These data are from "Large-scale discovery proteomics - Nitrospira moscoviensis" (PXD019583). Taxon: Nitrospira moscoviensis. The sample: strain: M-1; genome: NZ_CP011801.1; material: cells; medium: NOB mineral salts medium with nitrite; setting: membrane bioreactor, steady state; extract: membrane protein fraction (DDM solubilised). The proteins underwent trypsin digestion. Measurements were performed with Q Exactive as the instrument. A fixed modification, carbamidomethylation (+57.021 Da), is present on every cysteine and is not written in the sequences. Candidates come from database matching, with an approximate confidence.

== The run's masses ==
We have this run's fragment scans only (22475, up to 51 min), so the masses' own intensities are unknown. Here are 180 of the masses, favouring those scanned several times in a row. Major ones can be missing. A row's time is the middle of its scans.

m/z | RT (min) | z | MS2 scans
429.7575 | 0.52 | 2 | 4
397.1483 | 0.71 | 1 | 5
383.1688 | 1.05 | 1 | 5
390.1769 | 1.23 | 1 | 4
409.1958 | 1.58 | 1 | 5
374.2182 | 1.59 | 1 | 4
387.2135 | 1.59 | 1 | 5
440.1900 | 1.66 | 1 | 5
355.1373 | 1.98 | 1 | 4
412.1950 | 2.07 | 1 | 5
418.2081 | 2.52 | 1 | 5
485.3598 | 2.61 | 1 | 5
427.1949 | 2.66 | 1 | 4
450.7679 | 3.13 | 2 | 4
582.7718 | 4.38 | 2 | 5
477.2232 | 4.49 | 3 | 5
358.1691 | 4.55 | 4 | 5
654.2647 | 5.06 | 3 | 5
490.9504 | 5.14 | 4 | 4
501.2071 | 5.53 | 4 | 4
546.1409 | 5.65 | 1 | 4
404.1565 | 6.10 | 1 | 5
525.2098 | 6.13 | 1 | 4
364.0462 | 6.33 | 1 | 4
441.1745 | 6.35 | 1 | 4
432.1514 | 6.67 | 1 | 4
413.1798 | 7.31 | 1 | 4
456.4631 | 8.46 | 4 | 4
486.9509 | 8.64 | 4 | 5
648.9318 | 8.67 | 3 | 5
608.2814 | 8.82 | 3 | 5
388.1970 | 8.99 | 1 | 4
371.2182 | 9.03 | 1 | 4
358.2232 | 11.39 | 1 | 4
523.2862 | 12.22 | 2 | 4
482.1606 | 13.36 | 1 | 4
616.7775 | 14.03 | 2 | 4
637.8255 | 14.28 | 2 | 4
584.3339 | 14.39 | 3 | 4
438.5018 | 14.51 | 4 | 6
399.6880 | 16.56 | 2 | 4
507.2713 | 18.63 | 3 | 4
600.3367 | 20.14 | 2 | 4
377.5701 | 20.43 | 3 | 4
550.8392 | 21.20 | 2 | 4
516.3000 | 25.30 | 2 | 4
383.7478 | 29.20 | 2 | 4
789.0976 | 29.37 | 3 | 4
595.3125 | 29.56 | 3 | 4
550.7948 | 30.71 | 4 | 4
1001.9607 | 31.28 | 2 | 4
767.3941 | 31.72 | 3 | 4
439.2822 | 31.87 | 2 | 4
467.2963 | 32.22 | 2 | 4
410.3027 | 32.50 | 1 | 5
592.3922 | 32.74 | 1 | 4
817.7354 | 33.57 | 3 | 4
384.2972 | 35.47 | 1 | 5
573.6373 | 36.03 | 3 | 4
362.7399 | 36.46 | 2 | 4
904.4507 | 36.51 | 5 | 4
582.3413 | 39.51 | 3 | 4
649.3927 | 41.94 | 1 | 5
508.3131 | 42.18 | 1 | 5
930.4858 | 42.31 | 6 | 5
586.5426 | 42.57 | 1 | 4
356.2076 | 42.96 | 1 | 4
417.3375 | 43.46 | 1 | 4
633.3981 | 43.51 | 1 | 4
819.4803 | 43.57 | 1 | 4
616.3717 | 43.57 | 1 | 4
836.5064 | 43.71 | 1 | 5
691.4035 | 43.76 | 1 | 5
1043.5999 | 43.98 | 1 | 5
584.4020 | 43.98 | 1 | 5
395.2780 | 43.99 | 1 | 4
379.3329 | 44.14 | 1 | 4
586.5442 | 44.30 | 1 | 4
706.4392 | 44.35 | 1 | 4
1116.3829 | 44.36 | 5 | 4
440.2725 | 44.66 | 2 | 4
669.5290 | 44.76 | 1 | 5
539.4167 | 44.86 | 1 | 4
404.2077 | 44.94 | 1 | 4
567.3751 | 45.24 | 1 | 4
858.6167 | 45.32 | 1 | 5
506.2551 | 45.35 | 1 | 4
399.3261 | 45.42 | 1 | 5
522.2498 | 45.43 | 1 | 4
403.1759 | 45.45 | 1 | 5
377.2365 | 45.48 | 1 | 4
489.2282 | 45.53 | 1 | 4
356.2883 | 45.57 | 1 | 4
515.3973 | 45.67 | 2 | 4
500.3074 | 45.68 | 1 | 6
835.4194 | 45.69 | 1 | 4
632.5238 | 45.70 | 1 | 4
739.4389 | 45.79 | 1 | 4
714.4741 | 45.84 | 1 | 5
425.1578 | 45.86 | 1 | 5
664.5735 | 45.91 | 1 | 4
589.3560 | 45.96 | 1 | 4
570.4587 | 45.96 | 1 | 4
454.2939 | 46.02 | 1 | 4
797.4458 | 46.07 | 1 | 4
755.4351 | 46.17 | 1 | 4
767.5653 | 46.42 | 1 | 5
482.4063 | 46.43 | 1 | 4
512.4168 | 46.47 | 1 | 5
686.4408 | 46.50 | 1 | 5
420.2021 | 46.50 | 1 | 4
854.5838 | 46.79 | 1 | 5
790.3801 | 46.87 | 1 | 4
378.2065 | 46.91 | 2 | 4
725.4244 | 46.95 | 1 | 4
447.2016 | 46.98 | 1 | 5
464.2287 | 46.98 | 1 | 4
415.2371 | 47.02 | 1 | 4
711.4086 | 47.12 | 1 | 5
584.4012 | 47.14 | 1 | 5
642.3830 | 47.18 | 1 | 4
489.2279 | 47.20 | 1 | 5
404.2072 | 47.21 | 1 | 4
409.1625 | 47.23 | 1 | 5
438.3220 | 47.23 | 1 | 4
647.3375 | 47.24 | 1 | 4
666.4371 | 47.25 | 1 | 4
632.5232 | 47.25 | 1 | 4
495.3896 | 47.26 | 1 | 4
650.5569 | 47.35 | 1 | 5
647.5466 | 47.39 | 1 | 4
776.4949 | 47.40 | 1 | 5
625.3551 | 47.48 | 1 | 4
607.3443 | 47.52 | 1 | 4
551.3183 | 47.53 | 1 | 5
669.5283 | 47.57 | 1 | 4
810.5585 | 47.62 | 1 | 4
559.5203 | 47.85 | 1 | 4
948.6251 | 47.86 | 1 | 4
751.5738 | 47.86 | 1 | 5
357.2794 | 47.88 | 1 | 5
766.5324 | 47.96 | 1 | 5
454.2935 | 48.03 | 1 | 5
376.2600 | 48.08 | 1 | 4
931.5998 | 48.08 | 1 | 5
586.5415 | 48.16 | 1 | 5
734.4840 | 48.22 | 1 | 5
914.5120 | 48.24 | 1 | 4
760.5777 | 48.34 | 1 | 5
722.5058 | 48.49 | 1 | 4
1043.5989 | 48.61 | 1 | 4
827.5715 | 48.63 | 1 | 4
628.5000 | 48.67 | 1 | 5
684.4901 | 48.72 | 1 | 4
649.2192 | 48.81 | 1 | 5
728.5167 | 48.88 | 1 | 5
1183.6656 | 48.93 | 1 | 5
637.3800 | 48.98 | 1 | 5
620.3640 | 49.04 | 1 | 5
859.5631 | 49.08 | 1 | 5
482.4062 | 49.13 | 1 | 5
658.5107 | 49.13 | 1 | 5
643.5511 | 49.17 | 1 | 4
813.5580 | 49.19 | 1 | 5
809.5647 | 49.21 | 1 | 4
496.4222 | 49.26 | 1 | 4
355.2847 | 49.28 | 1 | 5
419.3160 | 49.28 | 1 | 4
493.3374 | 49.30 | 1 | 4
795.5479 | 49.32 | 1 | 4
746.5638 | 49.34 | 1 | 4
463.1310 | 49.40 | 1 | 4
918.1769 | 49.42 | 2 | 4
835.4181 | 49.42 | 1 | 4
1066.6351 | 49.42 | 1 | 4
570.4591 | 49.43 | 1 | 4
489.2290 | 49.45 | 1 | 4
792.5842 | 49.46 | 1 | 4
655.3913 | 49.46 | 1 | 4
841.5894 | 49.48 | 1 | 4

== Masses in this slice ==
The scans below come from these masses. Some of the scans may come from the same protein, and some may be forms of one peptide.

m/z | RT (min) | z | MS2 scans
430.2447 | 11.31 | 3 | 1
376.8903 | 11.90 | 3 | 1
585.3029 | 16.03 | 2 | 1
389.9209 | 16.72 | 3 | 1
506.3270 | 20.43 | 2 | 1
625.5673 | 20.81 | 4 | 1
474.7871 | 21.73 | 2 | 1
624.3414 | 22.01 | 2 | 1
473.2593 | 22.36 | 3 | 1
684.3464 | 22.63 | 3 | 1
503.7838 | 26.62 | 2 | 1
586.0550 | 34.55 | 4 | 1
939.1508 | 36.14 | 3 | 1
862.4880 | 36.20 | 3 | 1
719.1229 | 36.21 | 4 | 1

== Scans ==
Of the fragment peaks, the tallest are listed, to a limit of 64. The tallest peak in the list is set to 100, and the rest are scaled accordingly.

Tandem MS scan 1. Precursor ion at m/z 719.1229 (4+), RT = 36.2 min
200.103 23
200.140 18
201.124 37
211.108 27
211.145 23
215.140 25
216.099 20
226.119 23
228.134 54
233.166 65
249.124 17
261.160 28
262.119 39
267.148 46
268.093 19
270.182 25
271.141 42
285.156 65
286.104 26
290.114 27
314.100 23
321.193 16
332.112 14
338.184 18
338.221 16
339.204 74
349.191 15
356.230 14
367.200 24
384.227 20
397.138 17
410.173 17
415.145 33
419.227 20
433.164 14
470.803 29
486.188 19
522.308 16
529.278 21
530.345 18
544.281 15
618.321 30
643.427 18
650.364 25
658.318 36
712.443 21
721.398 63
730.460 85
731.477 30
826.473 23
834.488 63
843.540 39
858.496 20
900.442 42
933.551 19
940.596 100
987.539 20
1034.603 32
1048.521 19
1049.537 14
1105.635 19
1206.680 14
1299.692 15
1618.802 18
Peak annotations: none made
Peptide: unknown

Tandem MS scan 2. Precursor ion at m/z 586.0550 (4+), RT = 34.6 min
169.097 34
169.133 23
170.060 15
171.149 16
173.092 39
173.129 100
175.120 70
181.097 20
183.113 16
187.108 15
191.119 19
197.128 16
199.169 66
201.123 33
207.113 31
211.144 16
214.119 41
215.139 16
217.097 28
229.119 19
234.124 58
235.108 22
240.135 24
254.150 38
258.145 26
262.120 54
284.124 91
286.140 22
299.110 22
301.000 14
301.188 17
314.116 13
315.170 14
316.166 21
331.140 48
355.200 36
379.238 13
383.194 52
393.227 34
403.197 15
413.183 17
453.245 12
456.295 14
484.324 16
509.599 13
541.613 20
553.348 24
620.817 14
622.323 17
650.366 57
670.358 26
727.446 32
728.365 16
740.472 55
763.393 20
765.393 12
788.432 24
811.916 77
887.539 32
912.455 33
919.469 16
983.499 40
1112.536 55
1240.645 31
Peak annotations:
| m/z | ion |
|---|---|
| 173.092 | b(2) |
| 175.120 | y(1) |
| 254.150 | b(3)-H2O |
| 284.124 | internal PAD |
| 286.140 | internal ADV |
| 315.170 | internal TVN |
| 355.200 | internal SVPA |
| 383.194 | internal VPAD |
| 393.227 | y(3) |
| 541.613 | y(14)+++ |
| 620.817 | y(10)++ |
| 650.366 | y(5) |
| 670.358 | y(11)++ |
| 763.393 | y(13)++ |
| 765.393 | y(6) |
| 811.916 | y(14)++ |
| 912.455 | y(7) |
| 983.499 | y(8) |
| 1112.536 | y(9) |
| 1240.645 | y(10) |
Peptide: ATVNFSVPADVKEAFDKEFAR - confident

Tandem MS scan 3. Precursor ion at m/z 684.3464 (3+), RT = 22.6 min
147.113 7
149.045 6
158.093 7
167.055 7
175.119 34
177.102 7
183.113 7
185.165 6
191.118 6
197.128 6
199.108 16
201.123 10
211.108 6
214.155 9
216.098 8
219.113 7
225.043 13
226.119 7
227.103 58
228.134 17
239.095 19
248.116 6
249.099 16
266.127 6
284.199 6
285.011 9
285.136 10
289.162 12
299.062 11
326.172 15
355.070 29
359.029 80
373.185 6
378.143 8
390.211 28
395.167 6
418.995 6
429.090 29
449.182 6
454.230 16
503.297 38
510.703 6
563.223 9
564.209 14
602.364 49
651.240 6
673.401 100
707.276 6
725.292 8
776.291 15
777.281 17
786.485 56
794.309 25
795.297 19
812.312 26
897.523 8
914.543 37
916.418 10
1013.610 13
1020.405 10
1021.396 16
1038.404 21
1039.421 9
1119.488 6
Peak annotations:
| m/z | ion |
|---|---|
| 158.093 | y(1)-NH3 |
| 175.119 | y(1) |
| 199.108 | internal PE-CO |
| 216.098 | internal TN |
| 227.103 | internal PE |
| 228.134 | internal VQ |
| 248.116 | b(2)-H2O |
| 249.099 | b(2)-NH3 |
| 266.127 | b(2) |
| 284.199 | internal IAV |
| 289.162 | y(2) |
| 326.172 | internal PEV |
| 373.185 | y(3)-NH3 |
| 378.143 | b(3)-NH3 |
| 390.211 | y(3) |
| 395.167 | b(3) |
| 449.182 | b(4)-NH3 |
| 454.230 | internal PEVQ |
| 503.297 | y(4) |
| 510.703 | b(10)-H2O++ |
| 563.223 | b(5)-H2O |
| 564.209 | b(5)-NH3 |
| 602.364 | y(5) |
| 651.240 | b(6)-NH3 |
| 673.401 | y(6) |
| 707.276 | b(7)-H2O |
| 725.292 | b(7) |
| 786.485 | y(7) |
| 794.309 | b(8)-H2O |
| 795.297 | b(8)-NH3 |
| 812.312 | b(8) |
| 897.523 | y(8)-NH3 |
| 914.543 | y(8) |
| 1013.610 | y(9) |
| 1020.405 | b(10)-H2O |
| 1021.396 | b(10)-NH3 |
| 1038.404 | b(10) |
Peptide: QHEADSGSPEVQIAVLTNR - confident

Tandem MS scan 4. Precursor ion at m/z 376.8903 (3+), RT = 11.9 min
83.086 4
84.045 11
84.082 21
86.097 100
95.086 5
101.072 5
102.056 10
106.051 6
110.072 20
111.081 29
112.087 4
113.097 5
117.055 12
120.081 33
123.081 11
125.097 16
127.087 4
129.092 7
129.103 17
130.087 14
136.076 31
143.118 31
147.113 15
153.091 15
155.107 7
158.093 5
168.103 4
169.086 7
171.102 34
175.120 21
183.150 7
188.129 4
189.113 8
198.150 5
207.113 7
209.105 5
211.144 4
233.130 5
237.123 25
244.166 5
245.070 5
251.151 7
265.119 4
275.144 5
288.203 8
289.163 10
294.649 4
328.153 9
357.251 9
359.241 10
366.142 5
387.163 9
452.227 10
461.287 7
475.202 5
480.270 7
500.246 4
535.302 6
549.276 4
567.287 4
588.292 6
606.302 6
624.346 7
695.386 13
Peak annotations:
| m/z | ion |
|---|---|
| 84.045 | immonium E-H2O |
| 84.082 | immonium K-NH3 |
| 86.097 | immonium L/I |
| 102.056 | immonium E |
| 110.072 | immonium H |
| 129.103 | y(1)-H2O |
| 130.087 | y(1)-NH3 |
| 147.113 | y(1) |
| 209.105 | b(2) |
| 294.649 | b(5)++ |
| 328.153 | b(3)-H2O |
| 357.251 | y(3) |
| 475.202 | b(4) |
| 588.292 | b(5) |
Peptide: HAHELLAPLK - confident

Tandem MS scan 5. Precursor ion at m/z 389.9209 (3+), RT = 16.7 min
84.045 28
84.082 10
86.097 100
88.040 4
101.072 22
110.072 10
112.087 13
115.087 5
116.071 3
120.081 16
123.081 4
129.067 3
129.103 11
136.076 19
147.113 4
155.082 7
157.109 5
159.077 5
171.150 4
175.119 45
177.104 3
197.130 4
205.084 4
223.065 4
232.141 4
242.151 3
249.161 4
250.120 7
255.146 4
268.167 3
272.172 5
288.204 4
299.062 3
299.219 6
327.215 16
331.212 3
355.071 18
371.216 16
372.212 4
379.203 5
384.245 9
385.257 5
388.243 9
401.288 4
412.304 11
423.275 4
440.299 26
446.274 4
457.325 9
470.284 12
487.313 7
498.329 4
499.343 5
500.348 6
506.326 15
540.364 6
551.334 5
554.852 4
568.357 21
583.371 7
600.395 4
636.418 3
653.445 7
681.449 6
Peak annotations:
| m/z | ion |
|---|---|
| 84.045 | immonium Q-NH3 |
| 86.097 | immonium L/I |
| 101.072 | immonium Q |
| 112.087 | immonium R-NH3 |
| 157.109 | y(1)-H2O |
| 175.119 | y(1) |
| 242.151 | internal LQ |
| 299.219 | a(3) |
| 327.215 | b(3) |
| 371.216 | y(3)-NH3 |
| 384.245 | parent-NH3+++ |
| 388.243 | y(3) |
| 412.304 | a(4) |
| 423.275 | b(4)-NH3 |
| 440.299 | b(4) |
| 470.284 | y(4)-NH3 |
| 487.313 | y(4) |
| 506.326 | y(9)++ |
| 540.364 | a(5) |
| 551.334 | b(5)-NH3 |
| 568.357 | b(5) |
| 583.371 | y(5)-NH3 |
| 600.395 | y(5) |
| 653.445 | a(6) |
| 681.449 | b(6) |
Peptide: RGLLQLVGRR - confident

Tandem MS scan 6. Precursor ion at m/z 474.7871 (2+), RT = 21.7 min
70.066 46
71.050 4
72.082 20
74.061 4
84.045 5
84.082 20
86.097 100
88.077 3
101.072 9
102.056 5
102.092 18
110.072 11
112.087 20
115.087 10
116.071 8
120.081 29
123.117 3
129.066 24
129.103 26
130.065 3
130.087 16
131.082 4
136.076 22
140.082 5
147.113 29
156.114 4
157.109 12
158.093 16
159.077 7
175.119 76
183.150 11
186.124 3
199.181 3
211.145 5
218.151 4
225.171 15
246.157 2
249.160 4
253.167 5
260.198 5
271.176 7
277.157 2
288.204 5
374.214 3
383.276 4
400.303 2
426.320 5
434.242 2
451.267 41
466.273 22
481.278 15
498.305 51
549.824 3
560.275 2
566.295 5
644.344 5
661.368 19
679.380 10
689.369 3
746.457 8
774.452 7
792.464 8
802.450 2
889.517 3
Peak annotations:
| m/z | ion |
|---|---|
| 86.097 | immonium L/I |
| 112.087 | immonium R-NH3 |
| 136.076 | immonium Y |
| 157.109 | y(1)-H2O |
| 158.093 | y(1)-NH3 |
| 175.119 | y(1) |
| 249.160 | internal YL-CO |
| 253.167 | b(2)-NH3 |
| 271.176 | y(2)-NH3 |
| 277.157 | internal YL |
| 288.204 | y(2) |
| 383.276 | b(3) |
| 434.242 | y(3)-NH3 |
| 451.267 | y(3) |
| 466.273 | parent-NH3++ |
| 481.278 | b(4)-NH3 |
| 498.305 | b(4) |
| 566.295 | y(4) |
| 644.344 | b(5)-NH3 |
| 661.368 | b(5) |
| 679.380 | y(5) |
| 746.457 | a(6) |
| 774.452 | b(6) |
| 792.464 | y(6) |
Peptide: RLLDYLR - confident

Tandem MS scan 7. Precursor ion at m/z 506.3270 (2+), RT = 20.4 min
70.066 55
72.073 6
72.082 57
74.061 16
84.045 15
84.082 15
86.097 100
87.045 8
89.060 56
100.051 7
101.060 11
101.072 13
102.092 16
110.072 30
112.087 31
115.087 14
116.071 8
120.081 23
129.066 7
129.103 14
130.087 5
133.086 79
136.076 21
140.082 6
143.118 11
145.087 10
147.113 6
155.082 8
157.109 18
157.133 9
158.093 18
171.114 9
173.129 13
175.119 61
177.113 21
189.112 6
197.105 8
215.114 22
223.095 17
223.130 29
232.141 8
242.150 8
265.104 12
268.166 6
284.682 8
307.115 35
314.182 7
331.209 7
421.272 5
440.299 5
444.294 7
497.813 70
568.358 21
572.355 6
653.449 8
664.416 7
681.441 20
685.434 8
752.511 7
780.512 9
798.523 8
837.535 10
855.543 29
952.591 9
Relative to scan 5, the neutral mass is about 156.10 Da lighter. Recurring here: scan 5's b(4), b(5), b(6) and y(1). Shifted by that mass: that scan's y(3) to 232.141 (y(2) here), y(4) to 331.209 (y(3) here), y(5) to 444.294 (y(4) here).
Peak annotations:
| m/z | ion |
|---|---|
| 72.082 | immonium V |
| 84.045 | immonium Q-NH3 |
| 86.097 | immonium L/I |
| 101.072 | immonium Q |
| 112.087 | immonium R-NH3 |
| 143.118 | internal GL-CO |
| 157.109 | y(1)-H2O |
| 158.093 | y(1)-NH3 |
| 171.114 | internal GL |
| 175.119 | y(1) |
| 197.105 | b(2)-NH3 |
| 215.114 | y(2)-NH3 |
| 232.141 | y(2) |
| 242.150 | internal LQ |
| 284.682 | b(5)++ |
| 314.182 | y(3)-NH3 |
| 331.209 | y(3) |
| 440.299 | b(4) |
| 444.294 | y(4) |
| 497.813 | parent-NH3++ |
| 568.358 | b(5) |
| 572.355 | y(5) |
| 653.449 | a(6) |
| 664.416 | b(6)-NH3 |
| 681.441 | b(6) |
| 685.434 | y(6) |
| 752.511 | a(7) |
| 780.512 | b(7) |
| 798.523 | y(7) |
| 837.535 | b(8) |
| 855.543 | y(8) |
Peptide: RGLLQLVGR - confident

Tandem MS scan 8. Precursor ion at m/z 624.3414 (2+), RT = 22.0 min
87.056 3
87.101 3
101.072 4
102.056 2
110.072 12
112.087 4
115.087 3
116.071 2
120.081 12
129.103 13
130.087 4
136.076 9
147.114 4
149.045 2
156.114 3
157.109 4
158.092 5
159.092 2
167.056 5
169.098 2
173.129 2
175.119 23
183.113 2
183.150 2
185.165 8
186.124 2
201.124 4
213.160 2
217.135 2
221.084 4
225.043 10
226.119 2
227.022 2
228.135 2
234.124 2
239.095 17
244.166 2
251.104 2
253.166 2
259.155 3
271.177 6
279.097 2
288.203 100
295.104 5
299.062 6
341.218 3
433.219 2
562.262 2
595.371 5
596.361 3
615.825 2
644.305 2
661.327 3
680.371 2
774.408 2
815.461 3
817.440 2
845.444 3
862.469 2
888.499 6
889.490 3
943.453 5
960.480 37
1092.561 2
Peak annotations:
| m/z | ion |
|---|---|
| 102.056 | immonium E |
| 112.087 | immonium R-NH3 |
| 120.081 | immonium F |
| 157.109 | y(1)-H2O |
| 158.092 | y(1)-NH3 |
| 175.119 | y(1) |
| 185.165 | internal VI-CO |
| 213.160 | internal VI |
| 271.177 | y(2)-NH3 |
| 288.203 | y(2) |
| 433.219 | b(3) |
| 562.262 | b(4) |
| 615.825 | parent-NH3++ |
| 644.305 | b(5)-NH3 |
| 661.327 | b(5) |
| 774.408 | b(6) |
| 815.461 | y(7) |
| 845.444 | b(7) |
| 943.453 | b(8)-NH3 |
| 960.480 | b(8) |
Peptide: RFEEVIADIR - confident

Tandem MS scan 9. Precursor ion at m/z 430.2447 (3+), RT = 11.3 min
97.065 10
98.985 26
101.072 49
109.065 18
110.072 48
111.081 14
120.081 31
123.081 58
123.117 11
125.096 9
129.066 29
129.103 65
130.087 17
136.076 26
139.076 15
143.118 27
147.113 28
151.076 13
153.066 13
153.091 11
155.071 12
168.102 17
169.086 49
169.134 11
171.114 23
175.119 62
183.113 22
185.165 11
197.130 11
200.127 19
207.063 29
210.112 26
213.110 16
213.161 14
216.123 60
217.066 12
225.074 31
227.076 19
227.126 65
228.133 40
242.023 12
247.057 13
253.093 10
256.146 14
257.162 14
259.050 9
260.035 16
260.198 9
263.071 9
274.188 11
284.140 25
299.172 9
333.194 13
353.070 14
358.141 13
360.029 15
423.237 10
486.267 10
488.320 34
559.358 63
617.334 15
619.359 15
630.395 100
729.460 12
Peak annotations:
| m/z | ion |
|---|---|
| 101.072 | immonium Q |
| 175.119 | y(1) |
| 228.133 | b(2) |
| 257.162 | y(2)-NH3 |
| 274.188 | y(2) |
| 299.172 | b(3) |
| 488.320 | y(4) |
| 559.358 | y(5) |
| 630.395 | y(6) |
Peptide: VQAGM(ox)RAATLVR - confident

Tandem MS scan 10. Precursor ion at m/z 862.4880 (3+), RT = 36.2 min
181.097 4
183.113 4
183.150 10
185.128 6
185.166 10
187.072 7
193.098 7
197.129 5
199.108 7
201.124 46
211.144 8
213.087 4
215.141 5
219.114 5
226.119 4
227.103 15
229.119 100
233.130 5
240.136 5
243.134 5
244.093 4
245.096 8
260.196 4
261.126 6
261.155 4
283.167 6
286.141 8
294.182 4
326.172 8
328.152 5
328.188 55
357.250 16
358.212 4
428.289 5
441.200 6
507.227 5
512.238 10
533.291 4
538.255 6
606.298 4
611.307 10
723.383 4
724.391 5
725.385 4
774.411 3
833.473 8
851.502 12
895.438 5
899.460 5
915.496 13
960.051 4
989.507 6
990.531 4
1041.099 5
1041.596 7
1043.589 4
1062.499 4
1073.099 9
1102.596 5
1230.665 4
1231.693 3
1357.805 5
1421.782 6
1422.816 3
Peak annotations:
| m/z | ion |
|---|---|
| 183.150 | internal IP-CO |
| 187.072 | internal DA |
| 199.108 | internal PE-CO |
| 201.124 | a(2) |
| 211.144 | internal IP |
| 227.103 | internal PE |
| 229.119 | b(2) |
| 260.196 | y(2) |
| 286.141 | internal VDA |
| 326.172 | internal PEV |
| 328.188 | b(3) |
| 357.250 | y(3) |
| 428.289 | y(4) |
| 441.200 | internal PEVD |
| 512.238 | internal PEVDA |
| 611.307 | internal PEVDAV |
| 851.502 | y(9)-CH4SO |
| 915.496 | y(9) |
| 960.051 | y(18)++ |
| 1041.099 | y(20)-CH4SO++ |
| 1041.596 | y(20)-CH4SO++ 13C |
| 1043.589 | y(10) |
| 1073.099 | y(20)++ |
| 1357.805 | y(13)-CH4SO |
| 1421.782 | y(13) |
Peptide: DLVIPEVDAVIHQLKPGM(ox)VSAPIK - fairly confident

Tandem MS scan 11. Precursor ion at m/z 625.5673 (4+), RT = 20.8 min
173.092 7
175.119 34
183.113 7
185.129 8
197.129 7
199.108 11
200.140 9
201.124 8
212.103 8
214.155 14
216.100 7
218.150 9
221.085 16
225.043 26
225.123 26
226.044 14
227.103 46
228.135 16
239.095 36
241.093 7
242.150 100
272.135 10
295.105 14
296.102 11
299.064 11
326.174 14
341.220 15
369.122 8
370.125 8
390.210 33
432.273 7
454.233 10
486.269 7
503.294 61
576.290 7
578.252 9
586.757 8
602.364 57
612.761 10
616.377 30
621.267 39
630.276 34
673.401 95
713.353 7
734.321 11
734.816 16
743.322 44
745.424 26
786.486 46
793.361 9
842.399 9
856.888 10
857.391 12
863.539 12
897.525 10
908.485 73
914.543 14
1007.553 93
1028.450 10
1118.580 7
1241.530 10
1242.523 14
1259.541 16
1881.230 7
Peak annotations:
| m/z | ion |
|---|---|
| 175.119 | y(1) |
| 185.129 | internal IA |
| 199.108 | internal PE-CO |
| 200.140 | internal VQ-CO |
| 214.155 | internal QI-CO |
| 216.100 | internal TN |
| 227.103 | internal PE |
| 228.135 | internal VQ |
| 242.150 | internal QI |
| 272.135 | y(2)-NH3 |
| 326.174 | internal PEV |
| 341.220 | internal VQI |
| 390.210 | y(3) |
| 454.233 | internal PEVQ |
| 486.269 | y(4)-NH3 |
| 503.294 | y(4) |
| 576.290 | b(4) |
| 586.757 | b(10)++ |
| 602.364 | y(5) |
| 621.267 | b(11)-H2O++ |
| 630.276 | b(11)++ |
| 673.401 | y(6) |
| 713.353 | b(5) |
| 734.321 | b(13)-H2O++ |
| 734.816 | b(13)-NH3++ |
| 743.322 | b(13)++ |
| 786.486 | y(7) |
| 842.399 | b(6) |
| 856.888 | b(15)++ |
| 857.391 | b(15)++ 13C |
| 897.525 | y(8)-NH3 |
| 914.543 | y(8) |
| 1028.450 | b(8) |
| 1241.530 | b(11)-H2O |
| 1242.523 | b(11)-NH3 |
| 1259.541 | b(11) |
Peptide: QYRQHEADSGSPEVQIAVLTNR as its M+1 isotope - confident

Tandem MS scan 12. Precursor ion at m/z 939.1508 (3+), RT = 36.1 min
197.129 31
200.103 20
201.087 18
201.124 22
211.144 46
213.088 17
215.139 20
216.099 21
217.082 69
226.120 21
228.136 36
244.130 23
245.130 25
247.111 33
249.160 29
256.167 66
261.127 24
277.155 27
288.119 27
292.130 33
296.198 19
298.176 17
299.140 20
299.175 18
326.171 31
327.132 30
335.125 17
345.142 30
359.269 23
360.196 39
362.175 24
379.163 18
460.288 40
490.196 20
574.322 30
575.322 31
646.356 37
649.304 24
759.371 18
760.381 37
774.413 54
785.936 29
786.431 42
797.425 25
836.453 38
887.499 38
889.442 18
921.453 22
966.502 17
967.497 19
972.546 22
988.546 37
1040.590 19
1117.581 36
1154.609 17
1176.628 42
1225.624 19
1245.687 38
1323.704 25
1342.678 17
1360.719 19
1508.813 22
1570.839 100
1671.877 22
Peak annotations:
| m/z | ion |
|---|---|
| 197.129 | internal IT-H2O |
| 200.103 | internal QA |
| 211.144 | internal PL |
| 215.139 | internal IT |
| 217.082 | b(2) |
| 244.130 | internal DK |
| 247.111 | internal VM(ox) |
| 249.160 | internal YL-CO |
| 261.127 | internal M(ox)I |
| 277.155 | internal YL |
| 288.119 | b(3) |
| 292.130 | internal AGY |
| 326.171 | internal PLD |
| 327.132 | b(4)-H2O |
| 345.142 | b(4) |
| 360.196 | internal LVM(ox) |
| 362.175 | internal M(ox)IT |
| 460.288 | y(4) |
| 490.196 | b(5)-H2O |
| 575.322 | y(5) |
| 646.356 | y(6) |
| 774.413 | y(7) |
| 785.936 | y(14)++ |
| 786.431 | y(14)++ 13C |
| 836.453 | y(15)++ |
| 887.499 | y(8) |
| 966.502 | y(17)++ |
| 988.546 | y(9) |
| 1117.581 | y(10) |
| 1225.624 | b(22)-H2O++ |
| 1245.687 | y(11) |
| 1342.678 | y(12)-H2O |
| 1360.719 | y(12) |
| 1570.839 | y(14) |
| 1671.877 | y(15) |
Peptide: TDAGYYLVM(ox)ITPLDKETIQADLATR as its M+1 isotope - confident

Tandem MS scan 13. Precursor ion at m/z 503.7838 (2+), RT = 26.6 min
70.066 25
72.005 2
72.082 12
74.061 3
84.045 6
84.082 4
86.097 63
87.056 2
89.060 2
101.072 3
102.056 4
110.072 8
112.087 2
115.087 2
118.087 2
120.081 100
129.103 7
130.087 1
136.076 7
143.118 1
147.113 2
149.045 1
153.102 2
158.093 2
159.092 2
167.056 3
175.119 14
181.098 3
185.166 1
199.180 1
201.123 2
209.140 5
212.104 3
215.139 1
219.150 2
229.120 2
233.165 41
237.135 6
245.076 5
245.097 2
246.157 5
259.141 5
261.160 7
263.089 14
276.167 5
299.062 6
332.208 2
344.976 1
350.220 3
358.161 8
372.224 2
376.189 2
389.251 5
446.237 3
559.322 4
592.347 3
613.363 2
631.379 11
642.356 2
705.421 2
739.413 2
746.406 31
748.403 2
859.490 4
Peak annotations:
| m/z | ion |
|---|---|
| 74.061 | immonium T |
| 84.045 | immonium E-H2O |
| 86.097 | immonium L/I |
| 102.056 | immonium E |
| 112.087 | immonium R-NH3 |
| 120.081 | immonium F |
| 158.093 | y(1)-NH3 |
| 175.119 | y(1) |
| 201.123 | internal LD-CO |
| 215.139 | internal IT |
| 229.120 | internal LD |
| 233.165 | a(2) |
| 245.076 | internal DE |
| 259.141 | y(2)-NH3 |
| 261.160 | b(2) |
| 276.167 | y(2) |
| 358.161 | internal LDE |
| 372.224 | y(3)-NH3 |
| 376.189 | b(3) |
| 389.251 | y(3) |
| 613.363 | y(5)-H2O |
| 631.379 | y(5) |
| 746.406 | y(6) |
| 859.490 | y(7) |
Peptide: FLDELITR - confident
Looks chimeric with: HVILELPM(ox)IAEAR (3+), giving b(2) 237.135, y(2) 246.157, b(3) 350.220, y(4) 446.237, y(5) 559.322, b(5) 592.347

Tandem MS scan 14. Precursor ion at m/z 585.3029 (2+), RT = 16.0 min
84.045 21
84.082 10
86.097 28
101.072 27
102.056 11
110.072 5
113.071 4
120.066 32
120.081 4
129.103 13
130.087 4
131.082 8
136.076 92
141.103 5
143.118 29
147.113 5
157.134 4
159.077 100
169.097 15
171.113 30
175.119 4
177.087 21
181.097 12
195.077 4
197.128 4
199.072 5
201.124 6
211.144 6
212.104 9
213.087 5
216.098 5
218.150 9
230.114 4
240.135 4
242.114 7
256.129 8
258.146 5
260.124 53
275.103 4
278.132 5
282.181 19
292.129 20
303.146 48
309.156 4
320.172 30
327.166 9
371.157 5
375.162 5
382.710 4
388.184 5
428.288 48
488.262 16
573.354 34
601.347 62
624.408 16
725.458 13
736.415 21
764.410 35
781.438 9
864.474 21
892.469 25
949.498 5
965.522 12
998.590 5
Peak annotations:
| m/z | ion |
|---|---|
| 84.045 | immonium Q-NH3 |
| 86.097 | immonium L/I |
| 101.072 | immonium Q |
| 102.056 | y(1)-H2O |
| 120.066 | y(1) |
| 136.076 | immonium Y |
| 141.103 | internal PA-CO |
| 159.077 | y(2)-H2O |
| 169.097 | internal PA |
| 177.087 | y(2) |
| 212.104 | internal QT-H2O |
| 230.114 | internal QT |
| 260.124 | y(3)-H2O |
| 278.132 | y(3) |
| 282.181 | internal PAI |
| 292.129 | internal YQ |
| 303.146 | b(2)-NH3 |
| 320.172 | b(2) |
| 382.710 | b(6)++ |
| 388.184 | y(4)-H2O |
| 488.262 | b(4) |
| 573.354 | a(5) |
| 601.347 | b(5) |
| 736.415 | a(6) |
| 764.410 | b(6) |
| 864.474 | a(7) |
| 892.469 | b(7) |
Peptide: YRPAIYQTGT - confident
Looks chimeric with: VASSVTPVPLAK (2+), giving y(1) 147.113, b(2) 171.113, y(2) 218.150, b(3) 258.146, y(4) 428.288, y(6) 624.408, y(7) 725.458, y(10) 998.590

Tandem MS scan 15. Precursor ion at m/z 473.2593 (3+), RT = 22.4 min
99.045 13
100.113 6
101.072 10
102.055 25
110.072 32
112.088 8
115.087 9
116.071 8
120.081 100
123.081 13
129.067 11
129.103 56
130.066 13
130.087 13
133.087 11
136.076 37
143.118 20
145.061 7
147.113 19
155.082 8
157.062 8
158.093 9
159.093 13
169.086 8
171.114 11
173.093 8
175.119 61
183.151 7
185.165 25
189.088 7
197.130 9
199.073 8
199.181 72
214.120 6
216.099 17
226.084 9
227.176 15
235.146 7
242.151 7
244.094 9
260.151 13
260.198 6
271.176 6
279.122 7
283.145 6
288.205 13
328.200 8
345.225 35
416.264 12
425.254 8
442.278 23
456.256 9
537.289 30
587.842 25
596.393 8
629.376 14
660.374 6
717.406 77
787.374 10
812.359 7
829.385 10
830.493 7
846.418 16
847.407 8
Peak annotations:
| m/z | ion |
|---|---|
| 102.055 | immonium E |
| 112.088 | immonium R-NH3 |
| 120.081 | immonium F |
| 158.093 | y(1)-NH3 |
| 175.119 | y(1) |
| 214.120 | internal GVG |
| 216.099 | a(2) |
| 226.084 | b(2)-H2O |
| 242.151 | internal AGL |
| 244.094 | b(2) |
| 271.176 | y(2)-NH3 |
| 288.205 | y(2) |
| 328.200 | y(3)-NH3 |
| 345.225 | y(3) |
| 416.264 | y(4) |
| 456.256 | y(5)-NH3 |
| 587.842 | y(11)++ |
| 629.376 | y(7) |
| 829.385 | b(7)-NH3 |
| 846.418 | b(7) |
Peptide: NEFRLEGVGAGLR - confident

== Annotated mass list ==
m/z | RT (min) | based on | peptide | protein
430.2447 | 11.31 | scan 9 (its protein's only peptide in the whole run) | VQAGM(ox)RAATLVR | Putative Response regulator receiver modulated Serine phosphatase (A0A0K2GC68) (rests on one peptide)
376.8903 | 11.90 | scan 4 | HAHELLAPLK | peptidylprolyl isomerase (A0A0K2GJH1)
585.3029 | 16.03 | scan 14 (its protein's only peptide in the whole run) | YRPAIYQTGT | HicB-like antitoxin of toxin-antitoxin system domain-containing protein (A0A0K2GH75) (rests on one peptide)
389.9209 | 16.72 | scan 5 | RGLLQLVGRR | rpsO
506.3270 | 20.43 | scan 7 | RGLLQLVGR | rpsO
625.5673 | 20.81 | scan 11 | QYRQHEADSGSPEVQIAVLTNR as its M+1 isotope | rpsO
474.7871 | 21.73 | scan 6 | RLLDYLR | rpsO
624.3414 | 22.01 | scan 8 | RFEEVIADIR | peptidylprolyl isomerase (A0A0K2GJH1)
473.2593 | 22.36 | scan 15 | NEFRLEGVGAGLR | POTRA domain-containing protein (A0A0K2GJQ0)
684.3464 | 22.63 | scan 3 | QHEADSGSPEVQIAVLTNR | rpsO
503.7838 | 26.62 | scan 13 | FLDELITR | peptidylprolyl isomerase (A0A0K2GJH1)
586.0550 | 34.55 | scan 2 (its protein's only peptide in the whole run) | ATVNFSVPADVKEAFDKEFAR | Uncharacterized protein (A0A0K2G967) (rests on one peptide)
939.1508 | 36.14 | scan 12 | TDAGYYLVM(ox)ITPLDKETIQADLATR as its M+1 isotope | peptidylprolyl isomerase (A0A0K2GJH1)
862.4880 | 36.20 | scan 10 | DLVIPEVDAVIHQLKPGM(ox)VSAPIK | peptidylprolyl isomerase (A0A0K2GJH1)
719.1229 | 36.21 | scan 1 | unassigned | -

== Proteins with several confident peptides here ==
- Scans 3, 5, 6, 7 and 11: 5 peptides of Small ribosomal subunit protein uS15 (rpsO, A0A0K2GIR7). These scans cover residues 14-35, 54-63 and 65-71 of its 89 residues.
- Scans 4, 8, 10, 12 and 13: 5 peptides of peptidylprolyl isomerase (NITMOv2_4628, A0A0K2GJH1). These scans cover residues 73-80, 137-146, 199-247 and 262-271 of its 292 residues.